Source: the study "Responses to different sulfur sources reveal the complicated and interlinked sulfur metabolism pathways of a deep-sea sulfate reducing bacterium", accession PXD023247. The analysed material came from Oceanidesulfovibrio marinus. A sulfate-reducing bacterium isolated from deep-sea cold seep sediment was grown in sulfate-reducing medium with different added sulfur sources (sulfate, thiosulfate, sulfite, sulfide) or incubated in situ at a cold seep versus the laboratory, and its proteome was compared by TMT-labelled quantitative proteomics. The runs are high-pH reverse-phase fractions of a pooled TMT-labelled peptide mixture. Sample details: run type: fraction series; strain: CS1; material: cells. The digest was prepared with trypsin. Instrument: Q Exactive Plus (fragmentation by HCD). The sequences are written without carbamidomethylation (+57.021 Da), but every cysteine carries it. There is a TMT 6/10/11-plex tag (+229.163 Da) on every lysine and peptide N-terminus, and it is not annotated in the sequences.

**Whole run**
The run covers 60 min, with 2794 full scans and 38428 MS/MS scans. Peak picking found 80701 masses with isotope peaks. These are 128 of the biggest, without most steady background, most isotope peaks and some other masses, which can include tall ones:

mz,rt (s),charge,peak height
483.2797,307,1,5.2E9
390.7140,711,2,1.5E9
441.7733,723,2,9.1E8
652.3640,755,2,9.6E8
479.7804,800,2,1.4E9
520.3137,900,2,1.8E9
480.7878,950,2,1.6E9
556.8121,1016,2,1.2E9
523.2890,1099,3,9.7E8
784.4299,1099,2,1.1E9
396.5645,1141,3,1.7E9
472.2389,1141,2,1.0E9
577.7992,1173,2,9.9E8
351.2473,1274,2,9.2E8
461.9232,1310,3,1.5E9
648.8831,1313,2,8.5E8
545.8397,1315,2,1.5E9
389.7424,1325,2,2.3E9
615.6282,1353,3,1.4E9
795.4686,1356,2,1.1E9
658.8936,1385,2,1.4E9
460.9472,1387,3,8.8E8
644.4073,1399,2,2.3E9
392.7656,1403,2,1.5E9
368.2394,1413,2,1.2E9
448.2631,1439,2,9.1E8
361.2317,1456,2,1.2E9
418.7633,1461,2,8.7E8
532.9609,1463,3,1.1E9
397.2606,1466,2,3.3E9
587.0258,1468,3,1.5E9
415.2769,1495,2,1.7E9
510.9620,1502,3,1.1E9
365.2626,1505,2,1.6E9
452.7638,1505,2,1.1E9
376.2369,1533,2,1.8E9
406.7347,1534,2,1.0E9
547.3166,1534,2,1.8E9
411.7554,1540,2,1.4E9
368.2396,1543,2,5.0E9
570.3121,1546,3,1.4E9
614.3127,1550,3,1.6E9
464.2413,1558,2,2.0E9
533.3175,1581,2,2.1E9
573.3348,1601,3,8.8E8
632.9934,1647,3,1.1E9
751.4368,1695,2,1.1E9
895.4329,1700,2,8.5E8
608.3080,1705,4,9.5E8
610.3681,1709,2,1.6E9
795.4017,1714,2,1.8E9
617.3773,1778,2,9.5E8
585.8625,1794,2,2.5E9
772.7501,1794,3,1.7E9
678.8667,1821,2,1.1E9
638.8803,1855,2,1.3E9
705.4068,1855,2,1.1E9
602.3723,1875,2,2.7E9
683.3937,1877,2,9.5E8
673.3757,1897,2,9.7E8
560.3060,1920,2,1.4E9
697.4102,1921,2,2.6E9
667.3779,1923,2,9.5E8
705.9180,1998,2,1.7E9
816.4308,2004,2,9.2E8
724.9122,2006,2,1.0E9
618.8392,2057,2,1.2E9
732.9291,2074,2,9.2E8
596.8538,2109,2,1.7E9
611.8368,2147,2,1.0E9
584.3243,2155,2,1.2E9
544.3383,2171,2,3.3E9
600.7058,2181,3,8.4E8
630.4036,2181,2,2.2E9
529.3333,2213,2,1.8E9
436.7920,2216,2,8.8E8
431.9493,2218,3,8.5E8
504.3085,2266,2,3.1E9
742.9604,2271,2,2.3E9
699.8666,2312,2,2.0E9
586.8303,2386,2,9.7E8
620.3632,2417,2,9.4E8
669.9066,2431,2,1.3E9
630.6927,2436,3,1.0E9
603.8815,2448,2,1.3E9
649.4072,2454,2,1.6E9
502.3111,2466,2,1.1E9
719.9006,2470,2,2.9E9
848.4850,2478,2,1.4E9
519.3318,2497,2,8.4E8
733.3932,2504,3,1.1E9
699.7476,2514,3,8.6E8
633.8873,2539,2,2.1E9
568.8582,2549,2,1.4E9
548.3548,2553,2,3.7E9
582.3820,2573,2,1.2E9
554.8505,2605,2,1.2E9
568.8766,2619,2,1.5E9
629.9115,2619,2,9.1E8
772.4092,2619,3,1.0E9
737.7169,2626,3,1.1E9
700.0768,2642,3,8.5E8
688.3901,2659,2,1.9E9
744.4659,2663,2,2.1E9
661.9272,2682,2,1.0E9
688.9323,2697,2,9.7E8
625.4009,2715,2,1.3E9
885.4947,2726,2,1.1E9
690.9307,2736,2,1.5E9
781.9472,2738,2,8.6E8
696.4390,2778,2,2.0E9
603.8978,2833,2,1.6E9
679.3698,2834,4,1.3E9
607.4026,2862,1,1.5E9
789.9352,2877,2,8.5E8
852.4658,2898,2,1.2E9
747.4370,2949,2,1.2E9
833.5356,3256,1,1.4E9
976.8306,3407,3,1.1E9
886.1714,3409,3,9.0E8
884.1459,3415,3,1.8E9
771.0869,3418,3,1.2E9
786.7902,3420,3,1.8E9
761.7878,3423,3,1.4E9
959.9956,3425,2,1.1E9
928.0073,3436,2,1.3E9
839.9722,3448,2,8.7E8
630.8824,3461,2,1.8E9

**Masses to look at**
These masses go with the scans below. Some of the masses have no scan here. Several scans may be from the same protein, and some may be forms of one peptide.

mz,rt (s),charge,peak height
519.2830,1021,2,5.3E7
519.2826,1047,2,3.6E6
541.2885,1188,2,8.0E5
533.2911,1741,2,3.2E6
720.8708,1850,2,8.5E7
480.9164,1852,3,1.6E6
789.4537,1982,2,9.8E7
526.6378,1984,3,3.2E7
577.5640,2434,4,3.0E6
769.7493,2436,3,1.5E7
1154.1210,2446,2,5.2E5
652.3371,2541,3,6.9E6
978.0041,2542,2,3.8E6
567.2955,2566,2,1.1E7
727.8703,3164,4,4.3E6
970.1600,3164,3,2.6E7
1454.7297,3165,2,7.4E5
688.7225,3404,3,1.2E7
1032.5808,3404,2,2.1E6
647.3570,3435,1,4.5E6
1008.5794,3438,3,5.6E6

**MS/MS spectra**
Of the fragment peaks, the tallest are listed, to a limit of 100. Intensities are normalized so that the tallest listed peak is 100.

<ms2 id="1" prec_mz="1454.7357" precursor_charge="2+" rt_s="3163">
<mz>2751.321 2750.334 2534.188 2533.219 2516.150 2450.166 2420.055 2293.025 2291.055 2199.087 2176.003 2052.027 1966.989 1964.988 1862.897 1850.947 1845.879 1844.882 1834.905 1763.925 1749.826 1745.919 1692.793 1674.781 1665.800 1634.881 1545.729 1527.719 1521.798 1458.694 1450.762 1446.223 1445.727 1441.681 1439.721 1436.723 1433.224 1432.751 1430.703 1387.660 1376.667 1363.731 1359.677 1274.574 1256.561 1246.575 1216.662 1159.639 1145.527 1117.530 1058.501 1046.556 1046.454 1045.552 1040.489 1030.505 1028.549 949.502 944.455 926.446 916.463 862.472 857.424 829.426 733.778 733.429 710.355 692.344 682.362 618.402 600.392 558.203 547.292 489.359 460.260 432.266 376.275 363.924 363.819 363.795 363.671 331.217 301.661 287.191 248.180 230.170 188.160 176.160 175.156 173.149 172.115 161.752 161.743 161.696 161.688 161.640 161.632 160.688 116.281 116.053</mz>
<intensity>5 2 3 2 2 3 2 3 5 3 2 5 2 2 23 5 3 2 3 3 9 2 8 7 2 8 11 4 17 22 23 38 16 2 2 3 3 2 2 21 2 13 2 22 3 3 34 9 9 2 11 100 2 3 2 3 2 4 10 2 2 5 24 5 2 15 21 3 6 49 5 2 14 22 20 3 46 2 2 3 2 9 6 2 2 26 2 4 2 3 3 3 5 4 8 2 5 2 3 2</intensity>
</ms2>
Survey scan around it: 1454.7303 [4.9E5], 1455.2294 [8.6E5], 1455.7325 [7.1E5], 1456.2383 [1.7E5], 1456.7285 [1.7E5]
Fragment ions: 376.275 -> y1 | 489.359 -> y2 | 618.402 -> y3 | 733.429 -> y4 | 862.472 -> y5 | 949.502 -> y6 | 1046.556 -> y7 | 1159.639 -> y8 | 1216.662 -> y9 | 1363.731 -> y10 | 1450.762 -> y11 | 1521.798 -> y12 | 1634.881 -> y13 | 1763.925 -> y14 | 1850.947 -> y15 | 1964.988 -> y16 | 2052.027 -> y17 | 2199.087 -> y18 | 331.217 -> b1 | 460.260 -> b2 | 547.292 -> b3 | 710.355 -> b4 | 857.424 -> b5 | 944.455 -> b6 | 1058.501 -> b7 | 1145.527 -> b8 | 1274.574 -> b9 | 1387.660 -> b10 | 1458.694 -> b11 | 1545.729 -> b12 | 1692.793 -> b13 | 1749.826 -> b14 | 1862.897 -> b15 | 2291.055 -> b19 | 600.392 -> y3-H2O | 1028.549 -> y7-H2O | 1432.751 -> y11-H2O | 1745.919 -> y14-H2O | 692.344 -> b4-H2O | 926.446 -> b6-H2O | 1040.489 -> b7-H2O | 1256.561 -> b9-H2O | 1527.719 -> b12-H2O | 1674.781 -> b13-H2O | 1844.882 -> b15-H2O | 1845.879 -> b15-NH3 | 2516.150 -> b21-NH3 | 432.266 -> a2 | 682.362 -> a4 | 829.426 -> a5 | 916.463 -> a6 | 1030.505 -> a7 | 1117.530 -> a8 | 1246.575 -> a9 | 1430.703 -> a11 | 1834.905 -> a15 | 1445.727 -> p-H2O++ | 1446.223 -> p-NH3++ | 558.203 -> internal PSEDE | 230.170 -> tag ion
Peptide: TESYFSNSELASFGLPSEDELK - 99%
Protein: ABC transporter substrate-binding protein (E8L03_05610, A0ABX6NCW1)

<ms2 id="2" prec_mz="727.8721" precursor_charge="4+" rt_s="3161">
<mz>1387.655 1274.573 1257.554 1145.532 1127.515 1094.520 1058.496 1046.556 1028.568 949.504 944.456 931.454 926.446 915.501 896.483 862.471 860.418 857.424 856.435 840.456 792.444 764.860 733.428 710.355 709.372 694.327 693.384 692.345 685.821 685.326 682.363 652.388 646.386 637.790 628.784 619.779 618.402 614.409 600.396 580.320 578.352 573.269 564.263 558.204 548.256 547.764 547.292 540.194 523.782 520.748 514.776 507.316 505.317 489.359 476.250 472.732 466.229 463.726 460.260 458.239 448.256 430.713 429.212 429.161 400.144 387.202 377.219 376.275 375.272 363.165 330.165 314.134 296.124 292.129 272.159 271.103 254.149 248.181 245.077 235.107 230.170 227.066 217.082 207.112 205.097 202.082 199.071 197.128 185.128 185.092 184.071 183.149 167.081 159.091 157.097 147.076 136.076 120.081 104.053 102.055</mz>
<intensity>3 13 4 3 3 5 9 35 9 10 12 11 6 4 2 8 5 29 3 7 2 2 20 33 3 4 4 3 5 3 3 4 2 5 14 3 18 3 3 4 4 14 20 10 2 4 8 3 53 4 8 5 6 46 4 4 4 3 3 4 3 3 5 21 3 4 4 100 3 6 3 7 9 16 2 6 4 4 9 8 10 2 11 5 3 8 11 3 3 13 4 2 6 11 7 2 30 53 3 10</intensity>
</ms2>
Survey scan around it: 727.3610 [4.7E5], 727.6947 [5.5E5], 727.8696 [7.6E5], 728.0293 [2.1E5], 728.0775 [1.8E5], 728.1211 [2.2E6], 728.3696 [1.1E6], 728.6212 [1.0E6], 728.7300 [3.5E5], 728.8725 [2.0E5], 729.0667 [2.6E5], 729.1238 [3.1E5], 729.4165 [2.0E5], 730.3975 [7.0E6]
The same neutral mass as scan 1, at another charge and at about the same time. Recurring here: that scan's b10, y1, y2, y3, y4, y5, y6 and y7.
Fragment ions: 376.275 -> y1 | 489.359 -> y2 | 618.402 -> y3 | 733.428 -> y4 | 862.471 -> y5 | 949.504 -> y6 | 1046.556 -> y7 | 523.782 -> y7++ | 580.320 -> y8++ | 682.363 -> y10++ | 460.260 -> b2 | 547.292 -> b3 | 710.355 -> b4 | 857.424 -> b5 | 944.456 -> b6 | 1058.496 -> b7 | 1145.532 -> b8 | 1274.573 -> b9 | 1387.655 -> b10 | 600.396 -> y3-H2O | 514.776 -> y7-H2O++ | 692.345 -> b4-H2O | 926.446 -> b6-H2O | 1127.515 -> b8-H2O | 1257.554 -> b9-NH3 | 157.097 -> internal PS-CO | 167.081 -> internal PS-H2O | 184.071 -> internal SN-H2O | 185.092 -> internal PS | 185.128 -> internal LA | 199.071 -> internal ES-H2O | 202.082 -> internal SN | 205.097 -> internal FG | 207.112 -> internal FS-CO | 217.082 -> internal ES | 227.066 -> internal ED-H2O | 235.107 -> internal FS | 245.077 -> internal ED | 254.149 -> internal LAS-H2O | 272.159 -> internal LAS | 292.129 -> internal SFG | 296.124 -> internal PSE-H2O | 314.134 -> internal PSE | 330.165 -> internal SEL | 363.165 -> internal ASFG | 429.161 -> internal PSED | 558.204 -> internal PSEDE | 102.055 -> immonium E | 120.081 -> immonium F | 136.076 -> immonium Y | 230.170 -> tag ion
Peptide: TESYFSNSELASFGLPSEDELK - 99%
Protein: ABC transporter substrate-binding protein (E8L03_05610, A0ABX6NCW1)
Likely interfering peptide: LSDEADAYM[+15.9949]VFDAMK/3 at m/z 727.36, with 507.316 -> y2 | 578.352 -> y3 | 693.384 -> y4 | 860.418 -> b6 | 931.454 -> b7 | 1094.520 -> b8

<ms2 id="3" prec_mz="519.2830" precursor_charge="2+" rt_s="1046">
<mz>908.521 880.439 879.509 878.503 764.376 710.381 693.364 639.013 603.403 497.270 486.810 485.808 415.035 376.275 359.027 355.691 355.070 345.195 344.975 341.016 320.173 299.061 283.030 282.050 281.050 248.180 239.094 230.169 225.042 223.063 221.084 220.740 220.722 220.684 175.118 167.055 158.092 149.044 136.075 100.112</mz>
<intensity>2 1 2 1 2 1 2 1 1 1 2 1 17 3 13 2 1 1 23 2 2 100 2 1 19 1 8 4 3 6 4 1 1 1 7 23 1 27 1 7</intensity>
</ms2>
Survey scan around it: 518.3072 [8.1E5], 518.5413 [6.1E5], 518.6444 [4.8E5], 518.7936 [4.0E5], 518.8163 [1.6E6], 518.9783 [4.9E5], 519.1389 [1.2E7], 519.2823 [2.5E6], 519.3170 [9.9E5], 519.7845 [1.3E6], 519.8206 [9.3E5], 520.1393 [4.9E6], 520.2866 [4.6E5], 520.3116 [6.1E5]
Fragment ions: 175.118 -> y1 | 693.364 -> y6 | 345.195 -> b1 | 764.376 -> b5 | 158.092 -> y1-NH3 | 230.169 -> tag ion
Peptide: N[+0.9840]NFGTVR - 45%; or anything else - 55%
Protein: ABC transporter substrate-binding protein (E8L03_05610, A0ABX6NCW1), if the peptide is right

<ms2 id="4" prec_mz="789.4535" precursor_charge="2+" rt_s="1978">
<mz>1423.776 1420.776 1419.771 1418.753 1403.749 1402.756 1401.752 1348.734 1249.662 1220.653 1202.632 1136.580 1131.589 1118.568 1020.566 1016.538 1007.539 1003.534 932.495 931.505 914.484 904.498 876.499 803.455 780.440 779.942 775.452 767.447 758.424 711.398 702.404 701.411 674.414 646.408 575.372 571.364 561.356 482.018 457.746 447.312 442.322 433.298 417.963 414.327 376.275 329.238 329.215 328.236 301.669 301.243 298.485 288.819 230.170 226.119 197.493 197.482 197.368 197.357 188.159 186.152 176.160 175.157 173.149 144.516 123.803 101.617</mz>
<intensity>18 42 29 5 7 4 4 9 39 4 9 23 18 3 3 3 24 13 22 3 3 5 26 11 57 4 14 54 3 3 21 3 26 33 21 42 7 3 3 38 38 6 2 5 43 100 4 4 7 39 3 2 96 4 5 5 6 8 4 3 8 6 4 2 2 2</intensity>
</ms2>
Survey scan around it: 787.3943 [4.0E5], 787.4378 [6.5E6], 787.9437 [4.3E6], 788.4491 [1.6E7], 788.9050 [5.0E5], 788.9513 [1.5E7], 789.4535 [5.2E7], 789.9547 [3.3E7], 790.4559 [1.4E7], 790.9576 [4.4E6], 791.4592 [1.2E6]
Fragment ions: 376.275 -> y1 | 447.312 -> y2 | 575.372 -> y3 | 646.408 -> y4 | 775.452 -> y5 | 876.499 -> y6 | 1007.539 -> y7 | 1136.580 -> y8 | 1249.662 -> y9 | 329.238 -> b1 | 442.322 -> b2 | 571.364 -> b3 | 702.404 -> b4 | 803.455 -> b5 | 932.495 -> b6 | 1003.534 -> b7 | 1131.589 -> b8 | 1202.632 -> b9 | 758.424 -> y5-NH3 | 1118.568 -> y8-H2O | 914.484 -> b6-H2O | 301.243 -> a1 | 414.327 -> a2 | 674.414 -> a4 | 904.498 -> a6 | 780.440 -> p-H2O++ | 230.170 -> tag ion
Peptide: VIEMTEAQAK - 99%
Protein: Universal stress protein (E8L03_13590, A0ABX6NH18)

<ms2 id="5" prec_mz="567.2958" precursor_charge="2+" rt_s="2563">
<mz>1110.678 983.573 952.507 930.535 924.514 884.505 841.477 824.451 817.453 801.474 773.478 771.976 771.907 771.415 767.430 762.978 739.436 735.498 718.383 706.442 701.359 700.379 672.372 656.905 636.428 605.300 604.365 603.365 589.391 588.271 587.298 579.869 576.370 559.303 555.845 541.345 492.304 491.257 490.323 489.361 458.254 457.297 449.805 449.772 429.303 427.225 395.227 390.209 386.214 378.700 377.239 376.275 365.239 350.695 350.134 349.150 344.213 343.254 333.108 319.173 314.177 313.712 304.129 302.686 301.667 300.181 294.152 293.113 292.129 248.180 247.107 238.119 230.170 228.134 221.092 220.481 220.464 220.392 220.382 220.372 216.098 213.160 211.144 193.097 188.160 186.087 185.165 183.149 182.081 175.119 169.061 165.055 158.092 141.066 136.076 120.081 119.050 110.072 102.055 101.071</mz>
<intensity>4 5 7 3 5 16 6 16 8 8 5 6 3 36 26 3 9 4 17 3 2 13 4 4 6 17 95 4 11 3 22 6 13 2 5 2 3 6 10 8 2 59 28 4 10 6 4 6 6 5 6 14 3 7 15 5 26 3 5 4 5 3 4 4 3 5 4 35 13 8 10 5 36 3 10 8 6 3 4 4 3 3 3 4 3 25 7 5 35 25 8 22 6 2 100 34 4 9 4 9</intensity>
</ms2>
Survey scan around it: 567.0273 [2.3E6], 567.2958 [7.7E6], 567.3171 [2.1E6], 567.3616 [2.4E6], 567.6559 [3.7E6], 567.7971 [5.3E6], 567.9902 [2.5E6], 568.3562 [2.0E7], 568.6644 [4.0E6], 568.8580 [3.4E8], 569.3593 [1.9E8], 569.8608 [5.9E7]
Fragment ions: 182.081 -> y1 | 344.213 -> b1 | 457.297 -> b2 | 604.365 -> b3 | 767.430 -> b4 | 824.451 -> b5 | 952.507 -> b6 | 292.129 -> y2-H2O | 293.113 -> y2-NH3 | 349.150 -> y3-H2O | 350.134 -> y3-NH3 | 429.303 -> a2 | 576.370 -> a3 | 739.436 -> a4 | 924.514 -> a6 | 158.092 -> internal GQ-CO | 186.087 -> internal GQ | 193.097 -> internal YG-CO | 221.092 -> internal YG | 101.071 -> immonium Q | 120.081 -> immonium F | 136.076 -> immonium Y | 230.170 -> tag ion
Peptide: NLFYGQY - 98%
Protein: ABC transporter substrate-binding protein (E8L03_05610, A0ABX6NCW1)

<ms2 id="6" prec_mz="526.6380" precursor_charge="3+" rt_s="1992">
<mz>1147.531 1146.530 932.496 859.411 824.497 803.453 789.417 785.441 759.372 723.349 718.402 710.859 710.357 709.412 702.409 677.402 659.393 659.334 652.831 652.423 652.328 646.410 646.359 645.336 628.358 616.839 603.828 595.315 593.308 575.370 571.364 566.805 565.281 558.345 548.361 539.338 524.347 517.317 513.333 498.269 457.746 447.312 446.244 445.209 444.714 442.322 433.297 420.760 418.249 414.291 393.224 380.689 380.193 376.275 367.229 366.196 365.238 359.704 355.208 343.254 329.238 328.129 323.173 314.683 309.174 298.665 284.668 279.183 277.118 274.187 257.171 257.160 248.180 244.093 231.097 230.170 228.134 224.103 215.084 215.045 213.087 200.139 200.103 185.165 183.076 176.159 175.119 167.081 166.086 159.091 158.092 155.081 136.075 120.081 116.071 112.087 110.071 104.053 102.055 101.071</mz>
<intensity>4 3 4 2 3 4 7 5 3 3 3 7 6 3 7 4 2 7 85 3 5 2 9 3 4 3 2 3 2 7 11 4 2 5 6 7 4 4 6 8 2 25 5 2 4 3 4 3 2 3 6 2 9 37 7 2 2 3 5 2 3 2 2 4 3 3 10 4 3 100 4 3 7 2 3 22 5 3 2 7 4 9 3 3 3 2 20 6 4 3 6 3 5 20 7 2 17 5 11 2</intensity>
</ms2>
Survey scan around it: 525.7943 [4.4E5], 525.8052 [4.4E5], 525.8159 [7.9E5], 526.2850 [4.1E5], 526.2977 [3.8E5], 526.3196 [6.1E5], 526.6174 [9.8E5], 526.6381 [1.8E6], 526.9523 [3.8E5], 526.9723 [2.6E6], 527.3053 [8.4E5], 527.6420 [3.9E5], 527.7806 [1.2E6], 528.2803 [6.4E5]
The same neutral mass as scan 4, at another charge and at about the same time. The peaks in common include that scan's b3, b4, b5, b6, y1, y2, y3 and y4.
Fragment ions: 376.275 -> y1 | 447.312 -> y2 | 575.370 -> y3 | 646.410 -> y4 | 329.238 -> b1 | 442.322 -> b2 | 571.364 -> b3 | 702.409 -> b4 | 803.453 -> b5 | 932.496 -> b6 | 558.345 -> y3-NH3 | 785.441 -> b5-H2O | 101.071 -> immonium Q | 102.055 -> immonium E | 104.053 -> immonium M | 230.170 -> tag ion
Peptide: VIEMTEAQAK - 99%
Protein: Universal stress protein (E8L03_13590, A0ABX6NH18)

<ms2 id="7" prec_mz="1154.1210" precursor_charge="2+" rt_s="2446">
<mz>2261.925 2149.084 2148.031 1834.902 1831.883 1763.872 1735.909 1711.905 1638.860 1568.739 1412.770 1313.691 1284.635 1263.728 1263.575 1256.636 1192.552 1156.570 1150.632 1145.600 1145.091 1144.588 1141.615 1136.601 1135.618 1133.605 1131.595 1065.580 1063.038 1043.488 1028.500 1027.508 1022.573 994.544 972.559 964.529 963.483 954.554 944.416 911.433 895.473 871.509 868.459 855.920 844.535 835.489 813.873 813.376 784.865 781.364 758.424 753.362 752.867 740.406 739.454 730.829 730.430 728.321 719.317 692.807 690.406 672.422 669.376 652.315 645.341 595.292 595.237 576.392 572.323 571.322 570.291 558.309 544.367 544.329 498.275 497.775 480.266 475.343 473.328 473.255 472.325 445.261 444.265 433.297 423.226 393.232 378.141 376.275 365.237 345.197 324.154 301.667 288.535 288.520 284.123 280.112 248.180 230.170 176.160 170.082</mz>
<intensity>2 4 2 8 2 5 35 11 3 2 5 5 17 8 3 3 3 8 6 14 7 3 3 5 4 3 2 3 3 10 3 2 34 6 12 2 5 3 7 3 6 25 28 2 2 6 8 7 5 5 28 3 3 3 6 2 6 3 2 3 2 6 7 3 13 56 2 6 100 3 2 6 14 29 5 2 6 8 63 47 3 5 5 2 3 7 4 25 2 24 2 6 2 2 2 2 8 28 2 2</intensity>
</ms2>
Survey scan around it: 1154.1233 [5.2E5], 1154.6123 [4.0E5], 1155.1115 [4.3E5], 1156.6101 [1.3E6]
Fragment ions: 376.275 -> y1 | 473.328 -> y2 | 544.367 -> y3 | 672.422 -> y4 | 835.489 -> y5 | 964.529 -> y6 | 1065.580 -> y7 | 1313.691 -> y9 | 1412.770 -> y10 | 1638.860 -> y12 | 1735.909 -> y13 | 868.459 -> y13++ | 345.197 -> b1 | 473.255 -> b2 | 572.323 -> b3 | 669.376 -> b4 | 895.473 -> b6 | 994.544 -> b7 | 1141.615 -> b8 | 1763.872 -> b13 | 1834.902 -> b14 | 445.261 -> a2 | 544.329 -> a3 | 1145.600 -> p-NH3++ | 324.154 -> internal PPE | 423.226 -> internal VPPE | 570.291 -> internal PPEVF | 230.170 -> tag ion
Peptide: DQVPPEVFTTEYQAPK - 99%
Protein: ABC transporter substrate-binding protein (E8L03_05610, A0ABX6NCW1)
Likely interfering peptide: YSDGEYVLQPGEYTVK/2 at m/z 1153.60, with 475.343 -> y2 | 480.266 -> b2 | 576.392 -> y3 | 595.292 -> b3 | 652.315 -> b4 | 739.454 -> y4 | 944.416 -> b6 | 1022.573 -> y7 | 1043.488 -> b7 | 1150.632 -> y8 | 1156.570 -> b8 | 1284.635 -> b9 | 1711.905 -> y13

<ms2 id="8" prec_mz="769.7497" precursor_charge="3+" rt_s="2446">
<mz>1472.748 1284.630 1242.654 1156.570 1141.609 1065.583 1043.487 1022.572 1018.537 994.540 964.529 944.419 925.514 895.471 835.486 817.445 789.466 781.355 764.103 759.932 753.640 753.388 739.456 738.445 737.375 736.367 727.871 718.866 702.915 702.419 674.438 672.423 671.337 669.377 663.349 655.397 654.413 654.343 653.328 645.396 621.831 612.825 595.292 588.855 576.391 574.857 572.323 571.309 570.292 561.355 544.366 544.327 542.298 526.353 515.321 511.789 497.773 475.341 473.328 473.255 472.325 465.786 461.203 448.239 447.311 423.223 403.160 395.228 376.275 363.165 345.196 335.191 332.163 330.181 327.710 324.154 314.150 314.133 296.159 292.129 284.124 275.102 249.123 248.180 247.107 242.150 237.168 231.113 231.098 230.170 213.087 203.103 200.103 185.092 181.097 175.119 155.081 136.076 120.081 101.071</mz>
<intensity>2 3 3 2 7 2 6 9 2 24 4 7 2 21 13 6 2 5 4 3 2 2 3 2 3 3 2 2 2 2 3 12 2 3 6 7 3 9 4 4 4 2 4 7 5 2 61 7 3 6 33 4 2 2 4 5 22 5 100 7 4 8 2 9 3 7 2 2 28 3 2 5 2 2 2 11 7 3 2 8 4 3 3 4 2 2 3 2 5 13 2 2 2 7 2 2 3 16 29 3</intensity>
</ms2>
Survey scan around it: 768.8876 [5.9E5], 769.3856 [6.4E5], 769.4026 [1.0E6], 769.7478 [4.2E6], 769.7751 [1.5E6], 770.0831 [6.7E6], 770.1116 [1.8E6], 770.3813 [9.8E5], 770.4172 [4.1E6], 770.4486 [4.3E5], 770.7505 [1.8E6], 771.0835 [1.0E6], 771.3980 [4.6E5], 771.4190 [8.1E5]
The same neutral mass as scan 7, in a different charge state and at about the same time. Shared peaks include scan 7's b8, y1, y2, y3, y4, y5, y6 and y7.
Fragment ions: 376.275 -> y1 | 473.328 -> y2 | 237.168 -> y2++ | 544.366 -> y3 | 672.423 -> y4 | 835.486 -> y5 | 964.529 -> y6 | 1065.583 -> y7 | 345.196 -> b1 | 473.255 -> b2 | 572.323 -> b3 | 669.377 -> b4 | 895.471 -> b6 | 994.540 -> b7 | 1141.609 -> b8 | 1242.654 -> b9 | 1472.748 -> b11 | 526.353 -> y3-H2O | 654.413 -> y4-H2O | 655.397 -> y4-NH3 | 544.327 -> a3 | 185.092 -> internal TT-H2O | 200.103 -> internal QA | 203.103 -> internal TT | 213.087 -> internal TE-H2O | 231.098 -> internal TE | 231.113 -> internal FT-H2O | 249.123 -> internal FT | 292.129 -> internal YQ | 324.154 -> internal PPE | 363.165 -> internal YQA | 423.223 -> internal VPPE | 570.292 -> internal PPEVF | 671.337 -> internal PPEVFT | 101.071 -> immonium Q | 120.081 -> immonium F | 136.076 -> immonium Y | 230.170 -> tag ion
Peptide: DQVPPEVFTTEYQAPK - 99%
Protein: ABC transporter substrate-binding protein (E8L03_05610, A0ABX6NCW1)
Likely interfering peptide: YSDGEYVLQPGEYTVK/3 at m/z 769.40, with 475.341 -> y2 | 576.391 -> y3 | 595.292 -> b3 | 739.456 -> y4 | 781.355 -> b5 | 925.514 -> y6 | 944.419 -> b6 | 1022.572 -> y7 | 1043.487 -> b7 | 1156.570 -> b8 | 1284.630 -> b9

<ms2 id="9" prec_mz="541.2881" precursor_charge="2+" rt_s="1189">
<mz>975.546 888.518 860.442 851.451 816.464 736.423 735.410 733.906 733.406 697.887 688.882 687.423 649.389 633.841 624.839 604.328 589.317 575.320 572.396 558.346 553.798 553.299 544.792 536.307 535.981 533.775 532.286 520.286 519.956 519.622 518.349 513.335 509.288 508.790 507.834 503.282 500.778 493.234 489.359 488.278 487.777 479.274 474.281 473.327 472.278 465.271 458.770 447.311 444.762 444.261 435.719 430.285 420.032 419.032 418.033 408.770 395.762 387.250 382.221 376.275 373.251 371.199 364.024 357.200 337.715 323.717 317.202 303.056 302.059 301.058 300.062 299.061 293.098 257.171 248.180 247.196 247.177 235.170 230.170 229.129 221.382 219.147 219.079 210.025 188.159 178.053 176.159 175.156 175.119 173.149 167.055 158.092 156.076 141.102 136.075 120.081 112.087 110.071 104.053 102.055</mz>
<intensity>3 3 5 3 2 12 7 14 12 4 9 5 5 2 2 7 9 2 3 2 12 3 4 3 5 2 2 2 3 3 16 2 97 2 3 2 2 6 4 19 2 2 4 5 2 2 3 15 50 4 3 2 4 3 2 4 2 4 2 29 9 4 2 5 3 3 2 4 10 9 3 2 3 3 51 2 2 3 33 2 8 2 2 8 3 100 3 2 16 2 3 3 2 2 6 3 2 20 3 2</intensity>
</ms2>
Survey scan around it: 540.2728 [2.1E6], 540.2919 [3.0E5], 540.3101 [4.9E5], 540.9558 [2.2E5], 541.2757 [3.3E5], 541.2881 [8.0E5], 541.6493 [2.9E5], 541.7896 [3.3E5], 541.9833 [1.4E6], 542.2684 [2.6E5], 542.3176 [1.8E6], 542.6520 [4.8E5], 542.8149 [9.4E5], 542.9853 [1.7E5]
Fragment ions: 175.119 -> y1 | 317.202 -> b1 | 430.285 -> b2 | 558.346 -> b4 | 158.092 -> y1-NH3 | 229.129 -> y2-NH3 | 473.327 -> a3 | 509.288 -> p-CH4SO++ | 532.286 -> p-H2O++ | 104.053 -> immonium M | 112.087 -> immonium R-NH3 | 230.170 -> tag ion
Peptide: SLAGM[+15.9949]MAR - 20%; or SLAGMM[+15.9949]AR - 10%; or anything else - 70%
The fragments leave the site open.
Protein: Metal ABC transporter permease (DQK91_17460, A0A6P1ZGM6), if the peptide is right

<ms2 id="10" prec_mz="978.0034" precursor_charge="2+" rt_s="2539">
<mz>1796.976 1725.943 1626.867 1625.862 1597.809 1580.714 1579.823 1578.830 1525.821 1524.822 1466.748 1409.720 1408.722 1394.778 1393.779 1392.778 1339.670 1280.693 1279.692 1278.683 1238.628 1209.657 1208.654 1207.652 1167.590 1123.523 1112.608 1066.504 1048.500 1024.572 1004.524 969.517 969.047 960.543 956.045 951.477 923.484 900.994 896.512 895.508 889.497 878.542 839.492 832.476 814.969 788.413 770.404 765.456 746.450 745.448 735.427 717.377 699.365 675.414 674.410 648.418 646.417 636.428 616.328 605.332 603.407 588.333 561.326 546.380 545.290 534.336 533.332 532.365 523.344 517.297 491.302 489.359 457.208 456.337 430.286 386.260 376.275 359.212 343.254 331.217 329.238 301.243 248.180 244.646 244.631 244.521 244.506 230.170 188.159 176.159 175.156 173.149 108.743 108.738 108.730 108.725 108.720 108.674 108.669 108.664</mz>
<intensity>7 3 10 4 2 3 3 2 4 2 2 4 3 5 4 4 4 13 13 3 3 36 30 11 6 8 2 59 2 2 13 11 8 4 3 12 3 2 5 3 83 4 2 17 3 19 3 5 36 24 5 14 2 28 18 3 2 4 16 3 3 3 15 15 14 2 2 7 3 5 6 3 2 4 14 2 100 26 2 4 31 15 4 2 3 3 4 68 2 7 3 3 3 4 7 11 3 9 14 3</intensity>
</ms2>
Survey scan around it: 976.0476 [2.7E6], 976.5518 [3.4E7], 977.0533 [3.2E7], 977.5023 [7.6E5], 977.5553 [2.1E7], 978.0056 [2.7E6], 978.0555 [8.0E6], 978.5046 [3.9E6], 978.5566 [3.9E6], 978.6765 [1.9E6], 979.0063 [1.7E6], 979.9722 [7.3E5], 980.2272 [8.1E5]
Fragment ions: 376.275 -> y1 | 491.302 -> y2 | 735.427 -> y4 | 832.476 -> y5 | 889.497 -> y6 | 1004.524 -> y7 | 1167.590 -> y8 | 1238.628 -> y9 | 1339.670 -> y10 | 359.212 -> b1 | 545.290 -> b2 | 616.328 -> b3 | 717.377 -> b4 | 788.413 -> b5 | 951.477 -> b6 | 1066.504 -> b7 | 1123.523 -> b8 | 699.365 -> b4-H2O | 770.404 -> b5-H2O | 1048.500 -> b7-H2O | 331.217 -> a1 | 517.297 -> a2 | 588.333 -> a3 | 923.484 -> a6 | 457.208 -> internal PPFD | 230.170 -> tag ion
Peptide: EWATAYN[+0.9840]GPPFDK - 99%
Protein: ABC transporter substrate-binding protein (E8L03_05610, A0ABX6NCW1)

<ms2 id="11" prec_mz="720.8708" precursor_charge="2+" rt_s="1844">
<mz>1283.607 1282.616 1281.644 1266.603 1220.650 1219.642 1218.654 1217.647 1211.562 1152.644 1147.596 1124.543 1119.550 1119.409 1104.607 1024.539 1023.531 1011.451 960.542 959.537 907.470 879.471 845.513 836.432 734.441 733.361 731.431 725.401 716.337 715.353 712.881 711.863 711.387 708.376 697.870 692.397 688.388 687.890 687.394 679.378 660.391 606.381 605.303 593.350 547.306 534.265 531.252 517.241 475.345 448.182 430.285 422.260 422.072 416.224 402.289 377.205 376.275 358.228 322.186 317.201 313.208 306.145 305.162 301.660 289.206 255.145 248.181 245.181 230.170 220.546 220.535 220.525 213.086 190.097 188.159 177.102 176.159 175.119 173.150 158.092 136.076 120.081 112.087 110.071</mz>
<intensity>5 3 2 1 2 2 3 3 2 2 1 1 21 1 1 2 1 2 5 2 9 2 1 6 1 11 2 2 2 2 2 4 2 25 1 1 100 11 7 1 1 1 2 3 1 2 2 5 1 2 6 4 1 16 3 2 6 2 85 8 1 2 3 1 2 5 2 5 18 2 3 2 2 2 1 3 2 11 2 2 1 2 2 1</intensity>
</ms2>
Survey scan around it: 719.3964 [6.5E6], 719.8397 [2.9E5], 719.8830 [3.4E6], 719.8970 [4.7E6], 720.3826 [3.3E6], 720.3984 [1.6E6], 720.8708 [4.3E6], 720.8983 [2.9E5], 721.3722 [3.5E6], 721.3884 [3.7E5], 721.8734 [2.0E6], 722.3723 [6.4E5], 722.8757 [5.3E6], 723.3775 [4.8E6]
Fragment ions: 175.119 -> y1 | 322.186 -> y2 | 534.265 -> y4 | 605.303 -> y5 | 733.361 -> y6 | 1011.451 -> y8 | 1124.543 -> y9 | 317.201 -> b1 | 430.285 -> b2 | 593.350 -> b3 | 708.376 -> b4 | 836.432 -> b5 | 907.470 -> b6 | 1119.550 -> b8 | 158.092 -> y1-NH3 | 305.162 -> y2-NH3 | 517.241 -> y4-NH3 | 715.353 -> y6-H2O | 716.337 -> y6-NH3 | 289.206 -> a1 | 402.289 -> a2 | 879.471 -> a6 | 711.863 -> p-H2O++ | 213.086 -> internal PD | 112.087 -> immonium R-NH3 | 120.081 -> immonium F | 136.076 -> immonium Y | 230.170 -> tag ion
Peptide: SLYDQAPDFR - 99%
Protein: Type III pantothenate kinase (coaX, A0ABX6NI80)

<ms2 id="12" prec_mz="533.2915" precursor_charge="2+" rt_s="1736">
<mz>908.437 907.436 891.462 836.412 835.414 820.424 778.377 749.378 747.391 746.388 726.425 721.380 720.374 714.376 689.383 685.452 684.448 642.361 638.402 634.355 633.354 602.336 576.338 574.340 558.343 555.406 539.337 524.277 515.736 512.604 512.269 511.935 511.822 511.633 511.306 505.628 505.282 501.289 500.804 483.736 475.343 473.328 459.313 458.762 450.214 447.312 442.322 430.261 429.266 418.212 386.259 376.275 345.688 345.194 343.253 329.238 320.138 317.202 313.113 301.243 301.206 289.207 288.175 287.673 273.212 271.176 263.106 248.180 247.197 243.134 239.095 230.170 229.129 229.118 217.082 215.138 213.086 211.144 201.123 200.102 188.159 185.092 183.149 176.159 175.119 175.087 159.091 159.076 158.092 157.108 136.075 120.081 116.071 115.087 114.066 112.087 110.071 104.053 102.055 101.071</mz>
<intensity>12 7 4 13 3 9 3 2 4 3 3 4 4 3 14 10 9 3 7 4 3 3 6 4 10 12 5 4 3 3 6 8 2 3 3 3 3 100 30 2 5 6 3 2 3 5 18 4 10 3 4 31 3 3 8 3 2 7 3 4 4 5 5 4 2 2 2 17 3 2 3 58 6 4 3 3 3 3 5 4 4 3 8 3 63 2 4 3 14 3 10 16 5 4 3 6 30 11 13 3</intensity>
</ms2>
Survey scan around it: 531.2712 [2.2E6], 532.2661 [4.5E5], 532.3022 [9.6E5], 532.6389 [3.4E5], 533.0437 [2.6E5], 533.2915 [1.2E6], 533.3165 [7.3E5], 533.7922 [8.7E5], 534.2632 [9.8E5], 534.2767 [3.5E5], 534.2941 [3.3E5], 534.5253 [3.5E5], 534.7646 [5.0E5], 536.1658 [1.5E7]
Fragment ions: 175.119 -> y1 | 749.378 -> y7 | 317.202 -> b1 | 558.343 -> b4 | 689.383 -> b5 | 820.424 -> b6 | 891.462 -> b7 | 157.108 -> y1-H2O | 158.092 -> y1-NH3 | 229.129 -> y2-NH3 | 289.207 -> a1 | 473.328 -> a3 | 104.053 -> immonium M | 112.087 -> immonium R-NH3 | 230.170 -> tag ion
Peptide: SLAGMMAR - 50%; or anything else - 50%
Protein: Metal ABC transporter permease (DQK91_17460, A0A6P1ZGM6), if the peptide is right

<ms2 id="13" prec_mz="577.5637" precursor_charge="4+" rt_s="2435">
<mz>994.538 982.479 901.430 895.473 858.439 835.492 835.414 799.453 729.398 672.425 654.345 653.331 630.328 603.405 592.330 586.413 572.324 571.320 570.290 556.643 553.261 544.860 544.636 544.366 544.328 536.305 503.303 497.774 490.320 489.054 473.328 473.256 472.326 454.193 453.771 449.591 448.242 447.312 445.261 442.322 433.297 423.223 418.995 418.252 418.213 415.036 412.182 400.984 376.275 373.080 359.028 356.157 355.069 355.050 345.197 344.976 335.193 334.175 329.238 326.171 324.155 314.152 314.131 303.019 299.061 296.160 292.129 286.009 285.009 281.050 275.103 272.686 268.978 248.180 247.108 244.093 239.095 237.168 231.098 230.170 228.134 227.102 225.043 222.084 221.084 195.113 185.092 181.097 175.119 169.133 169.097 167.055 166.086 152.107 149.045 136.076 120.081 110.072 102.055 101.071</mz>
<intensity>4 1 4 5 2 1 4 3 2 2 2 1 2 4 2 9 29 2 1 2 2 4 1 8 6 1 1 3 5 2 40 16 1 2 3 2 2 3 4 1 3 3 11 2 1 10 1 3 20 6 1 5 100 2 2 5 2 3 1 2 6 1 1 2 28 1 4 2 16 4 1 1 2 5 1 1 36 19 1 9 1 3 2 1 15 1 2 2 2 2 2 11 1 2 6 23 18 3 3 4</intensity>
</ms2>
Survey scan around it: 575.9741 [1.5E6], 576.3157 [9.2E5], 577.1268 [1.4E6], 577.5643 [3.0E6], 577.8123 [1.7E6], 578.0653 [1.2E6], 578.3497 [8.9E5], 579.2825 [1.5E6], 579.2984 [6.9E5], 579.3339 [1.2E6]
Same neutral mass as scan 8, at another charge and at about the same time. Recurring here: that scan's b6, b7, y1, y2, y2++, y3, y4 and y5.
Fragment ions: 376.275 -> y1 | 473.328 -> y2 | 237.168 -> y2++ | 544.366 -> y3 | 272.686 -> y3++ | 672.425 -> y4 | 835.492 -> y5 | 418.252 -> y5++ | 345.197 -> b1 | 473.256 -> b2 | 572.324 -> b3 | 895.473 -> b6 | 994.538 -> b7 | 445.261 -> a2 | 544.328 -> a3 | 324.155 -> internal PPE | 326.171 -> internal PEV | 423.223 -> internal VPPE | 570.290 -> internal PPEVF | 101.071 -> immonium Q | 102.055 -> immonium E | 120.081 -> immonium F | 136.076 -> immonium Y | 230.170 -> tag ion
Peptide: DQVPPEVFTTEYQAPK - 99%
Protein: ABC transporter substrate-binding protein (E8L03_05610, A0ABX6NCW1)

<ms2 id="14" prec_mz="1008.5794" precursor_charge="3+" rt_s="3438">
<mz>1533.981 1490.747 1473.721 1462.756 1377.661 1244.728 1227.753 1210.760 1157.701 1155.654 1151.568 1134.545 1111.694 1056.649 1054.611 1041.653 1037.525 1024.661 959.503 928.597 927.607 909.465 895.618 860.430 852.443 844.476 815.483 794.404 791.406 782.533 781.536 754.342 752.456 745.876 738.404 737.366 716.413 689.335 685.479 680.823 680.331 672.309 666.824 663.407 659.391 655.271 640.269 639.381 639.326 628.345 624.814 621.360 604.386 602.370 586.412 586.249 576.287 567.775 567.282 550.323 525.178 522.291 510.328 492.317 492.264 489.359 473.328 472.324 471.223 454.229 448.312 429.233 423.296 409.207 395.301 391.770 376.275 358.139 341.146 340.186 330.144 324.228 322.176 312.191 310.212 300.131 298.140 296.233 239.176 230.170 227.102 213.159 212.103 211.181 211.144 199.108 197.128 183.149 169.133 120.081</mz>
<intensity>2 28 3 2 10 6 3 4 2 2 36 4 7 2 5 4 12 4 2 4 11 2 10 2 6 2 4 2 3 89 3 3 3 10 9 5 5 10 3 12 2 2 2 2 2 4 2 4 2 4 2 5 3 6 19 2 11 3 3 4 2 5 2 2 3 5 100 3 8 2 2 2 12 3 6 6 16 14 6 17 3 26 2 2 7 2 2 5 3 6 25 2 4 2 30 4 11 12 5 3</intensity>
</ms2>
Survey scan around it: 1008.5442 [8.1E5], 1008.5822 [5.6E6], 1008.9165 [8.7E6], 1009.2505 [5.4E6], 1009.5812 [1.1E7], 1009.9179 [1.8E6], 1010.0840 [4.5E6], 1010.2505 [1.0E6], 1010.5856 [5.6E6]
Fragment ions: 376.275 -> y1 | 473.328 -> y2 | 586.412 -> y3 | 685.479 -> y4 | 782.533 -> y5 | 391.770 -> y5++ | 895.618 -> y6 | 448.312 -> y6++ | 1024.661 -> y7 | 1111.694 -> y8 | 1210.760 -> y9 | 1533.981 -> y12 | 492.264 -> b2 | 738.404 -> b4 | 852.443 -> b5 | 909.465 -> b6 | 1037.525 -> b7 | 1151.568 -> b8 | 1377.661 -> b10 | 1490.747 -> b11 | 1134.545 -> b8-NH3 | 1473.721 -> b11-NH3 | 1462.756 -> a11 | 169.133 -> internal PV-CO | 183.149 -> internal LP-CO | 197.128 -> internal PV | 199.108 -> internal PE-CO | 211.144 -> internal LP | 212.103 -> internal NP | 213.159 -> internal IV | 227.102 -> internal PE | 300.131 -> internal NGQ | 310.212 -> internal LPV | 322.176 -> internal PEL-H2O | 324.228 -> internal LPL | 340.186 -> internal PEL | 341.146 -> internal NPE | 423.296 -> internal PLIV | 429.233 -> internal IVSE | 454.229 -> internal NPEL | 510.328 -> internal PLIVS | 550.323 -> internal PELPL | 663.407 -> internal PELPLI | 120.081 -> immonium F | 230.170 -> tag ion
Peptide: FDFVNGQNPELPLIVSELPVLPK - 99%
Protein: ABC transporter substrate-binding protein (E8L03_05610, A0ABX6NCW1)

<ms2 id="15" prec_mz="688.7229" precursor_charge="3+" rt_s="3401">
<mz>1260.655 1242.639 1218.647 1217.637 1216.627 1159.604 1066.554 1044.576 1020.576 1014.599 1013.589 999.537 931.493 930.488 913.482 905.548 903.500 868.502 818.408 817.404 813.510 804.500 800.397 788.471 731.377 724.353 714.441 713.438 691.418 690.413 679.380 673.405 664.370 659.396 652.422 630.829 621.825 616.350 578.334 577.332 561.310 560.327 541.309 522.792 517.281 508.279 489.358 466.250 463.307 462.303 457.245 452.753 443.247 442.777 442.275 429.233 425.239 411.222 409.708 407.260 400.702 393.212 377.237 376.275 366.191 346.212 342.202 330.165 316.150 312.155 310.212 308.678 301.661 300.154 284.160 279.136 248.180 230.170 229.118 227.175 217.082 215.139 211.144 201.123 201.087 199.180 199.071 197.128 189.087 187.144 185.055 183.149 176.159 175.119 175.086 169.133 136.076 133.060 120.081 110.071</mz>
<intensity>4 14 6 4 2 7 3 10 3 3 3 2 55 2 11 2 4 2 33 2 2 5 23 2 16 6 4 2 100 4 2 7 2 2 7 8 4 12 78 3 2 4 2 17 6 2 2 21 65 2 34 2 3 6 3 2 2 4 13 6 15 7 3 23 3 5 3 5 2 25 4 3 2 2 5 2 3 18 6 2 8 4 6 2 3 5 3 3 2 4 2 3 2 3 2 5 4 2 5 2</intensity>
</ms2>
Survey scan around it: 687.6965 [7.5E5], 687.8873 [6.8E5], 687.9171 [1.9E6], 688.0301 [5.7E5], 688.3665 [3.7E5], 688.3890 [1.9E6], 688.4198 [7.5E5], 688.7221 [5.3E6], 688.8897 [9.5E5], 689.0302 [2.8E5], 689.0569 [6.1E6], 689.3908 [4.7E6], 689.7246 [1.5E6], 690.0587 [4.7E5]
Fragment ions: 376.275 -> y1 | 463.307 -> y2 | 578.334 -> y3 | 691.418 -> y4 | 346.212 -> y4++ | 804.500 -> y5 | 905.548 -> y6 | 1020.576 -> y7 | 517.281 -> b3 | 616.350 -> b4 | 731.377 -> b5 | 818.408 -> b6 | 931.493 -> b7 | 1044.576 -> b8 | 1159.604 -> b9 | 1260.655 -> b10 | 560.327 -> y3-H2O | 561.310 -> y3-NH3 | 673.405 -> y4-H2O | 800.397 -> b6-H2O | 913.482 -> b7-H2O | 1242.639 -> b10-H2O | 903.500 -> a7 | 187.144 -> internal TI-CO | 189.087 -> internal DT-CO | 197.128 -> internal TI-H2O | 199.071 -> internal DT-H2O | 199.180 -> internal LI-CO | 201.087 -> internal EA | 201.123 -> internal SL | 215.139 -> internal TI | 217.082 -> internal DT | 227.175 -> internal LI | 229.118 -> internal ID | 300.154 -> internal EAV | 312.155 -> internal IDT-H2O | 316.150 -> internal DSL | 330.165 -> internal IDT | 342.202 -> internal LID | 429.233 -> internal DSLI | 443.247 -> internal LIDT | 230.170 -> tag ion
Peptide: SEAVDSLIDTIIN[+0.9840]SK - 99%
Protein: ABC transporter substrate-binding protein (E8L03_05610, A0ABX6NCW1)

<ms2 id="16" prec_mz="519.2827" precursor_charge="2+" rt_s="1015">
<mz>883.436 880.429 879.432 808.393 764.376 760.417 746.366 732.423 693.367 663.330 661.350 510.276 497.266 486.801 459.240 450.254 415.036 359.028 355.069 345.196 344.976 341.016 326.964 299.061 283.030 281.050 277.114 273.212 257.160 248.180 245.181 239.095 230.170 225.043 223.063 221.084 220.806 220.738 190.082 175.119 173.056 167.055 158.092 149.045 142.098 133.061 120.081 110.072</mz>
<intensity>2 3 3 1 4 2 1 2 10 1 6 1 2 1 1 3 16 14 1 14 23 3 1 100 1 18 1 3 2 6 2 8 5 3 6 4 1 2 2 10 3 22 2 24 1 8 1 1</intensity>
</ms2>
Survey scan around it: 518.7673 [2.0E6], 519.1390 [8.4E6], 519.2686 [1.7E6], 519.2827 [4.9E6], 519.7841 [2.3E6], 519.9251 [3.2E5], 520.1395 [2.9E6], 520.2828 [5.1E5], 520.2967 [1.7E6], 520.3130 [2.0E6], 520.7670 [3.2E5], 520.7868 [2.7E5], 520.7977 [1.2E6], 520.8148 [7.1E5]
Fragment ions: 175.119 -> y1 | 693.367 -> y6 | 345.196 -> b1 | 459.240 -> b2 | 663.330 -> b4 | 764.376 -> b5 | 158.092 -> y1-NH3 | 257.160 -> y2-NH3 | 746.366 -> b5-H2O | 510.276 -> p-H2O++ | 120.081 -> immonium F | 230.170 -> tag ion
Peptide: N[+0.9840]NFGTVR - 80%; or anything else - 20%
Protein: ABC transporter substrate-binding protein (E8L03_05610, A0ABX6NCW1), if the peptide is right

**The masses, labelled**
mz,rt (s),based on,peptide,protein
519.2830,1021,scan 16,N[+0.9840]NFGTVR (uncertain),"ABC transporter substrate-binding protein (A0ABX6NCW1), if the peptide is right"
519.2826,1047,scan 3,N[+0.9840]NFGTVR (only a guess),"ABC transporter substrate-binding protein (A0ABX6NCW1), if the peptide is right"
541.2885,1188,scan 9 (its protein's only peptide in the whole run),SLAGM[+15.9949]MAR (only a guess),"Metal ABC transporter permease (A0A6P1ZGM6), if the peptide is right (rests on one peptide)"
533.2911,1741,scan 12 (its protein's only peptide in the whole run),SLAGMMAR (only a guess),"Metal ABC transporter permease (A0A6P1ZGM6), if the peptide is right (rests on one peptide)"
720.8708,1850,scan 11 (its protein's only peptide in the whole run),SLYDQAPDFR,coaX (rests on one peptide)
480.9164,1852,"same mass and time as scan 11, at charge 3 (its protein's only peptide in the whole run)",SLYDQAPDFR,coaX (rests on one peptide)
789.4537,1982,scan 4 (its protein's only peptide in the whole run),VIEMTEAQAK,Universal stress protein (A0ABX6NH18) (rests on one peptide)
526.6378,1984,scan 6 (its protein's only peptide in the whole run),VIEMTEAQAK,Universal stress protein (A0ABX6NH18) (rests on one peptide)
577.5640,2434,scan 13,DQVPPEVFTTEYQAPK,ABC transporter substrate-binding protein (A0ABX6NCW1)
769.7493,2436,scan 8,DQVPPEVFTTEYQAPK,ABC transporter substrate-binding protein (A0ABX6NCW1)
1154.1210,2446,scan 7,DQVPPEVFTTEYQAPK,ABC transporter substrate-binding protein (A0ABX6NCW1)
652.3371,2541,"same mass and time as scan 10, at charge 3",EWATAYN[+0.9840]GPPFDK,ABC transporter substrate-binding protein (A0ABX6NCW1)
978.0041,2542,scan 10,EWATAYN[+0.9840]GPPFDK,ABC transporter substrate-binding protein (A0ABX6NCW1)
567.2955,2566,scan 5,NLFYGQY,ABC transporter substrate-binding protein (A0ABX6NCW1)
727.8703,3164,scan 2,TESYFSNSELASFGLPSEDELK,ABC transporter substrate-binding protein (A0ABX6NCW1)
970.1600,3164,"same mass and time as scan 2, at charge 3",TESYFSNSELASFGLPSEDELK,ABC transporter substrate-binding protein (A0ABX6NCW1)
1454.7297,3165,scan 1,TESYFSNSELASFGLPSEDELK,ABC transporter substrate-binding protein (A0ABX6NCW1)
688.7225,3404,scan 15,SEAVDSLIDTIIN[+0.9840]SK,ABC transporter substrate-binding protein (A0ABX6NCW1)
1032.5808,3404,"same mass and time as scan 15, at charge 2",SEAVDSLIDTIIN[+0.9840]SK,ABC transporter substrate-binding protein (A0ABX6NCW1)
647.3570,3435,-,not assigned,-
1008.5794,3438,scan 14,FDFVNGQNPELPLIVSELPVLPK,ABC transporter substrate-binding protein (A0ABX6NCW1)

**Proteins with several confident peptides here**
- Scans 1, 2, 5, 7, 8, 10, 13, 14 and 15: 6 peptides of ABC transporter substrate-binding protein (E8L03_05610, A0ABX6NCW1). These scans cover residues 175-197, 285-297, 346-352, 355-376, 383-398 and 522-536 of its 607 residues. Scans 3 and 16 may belong here too.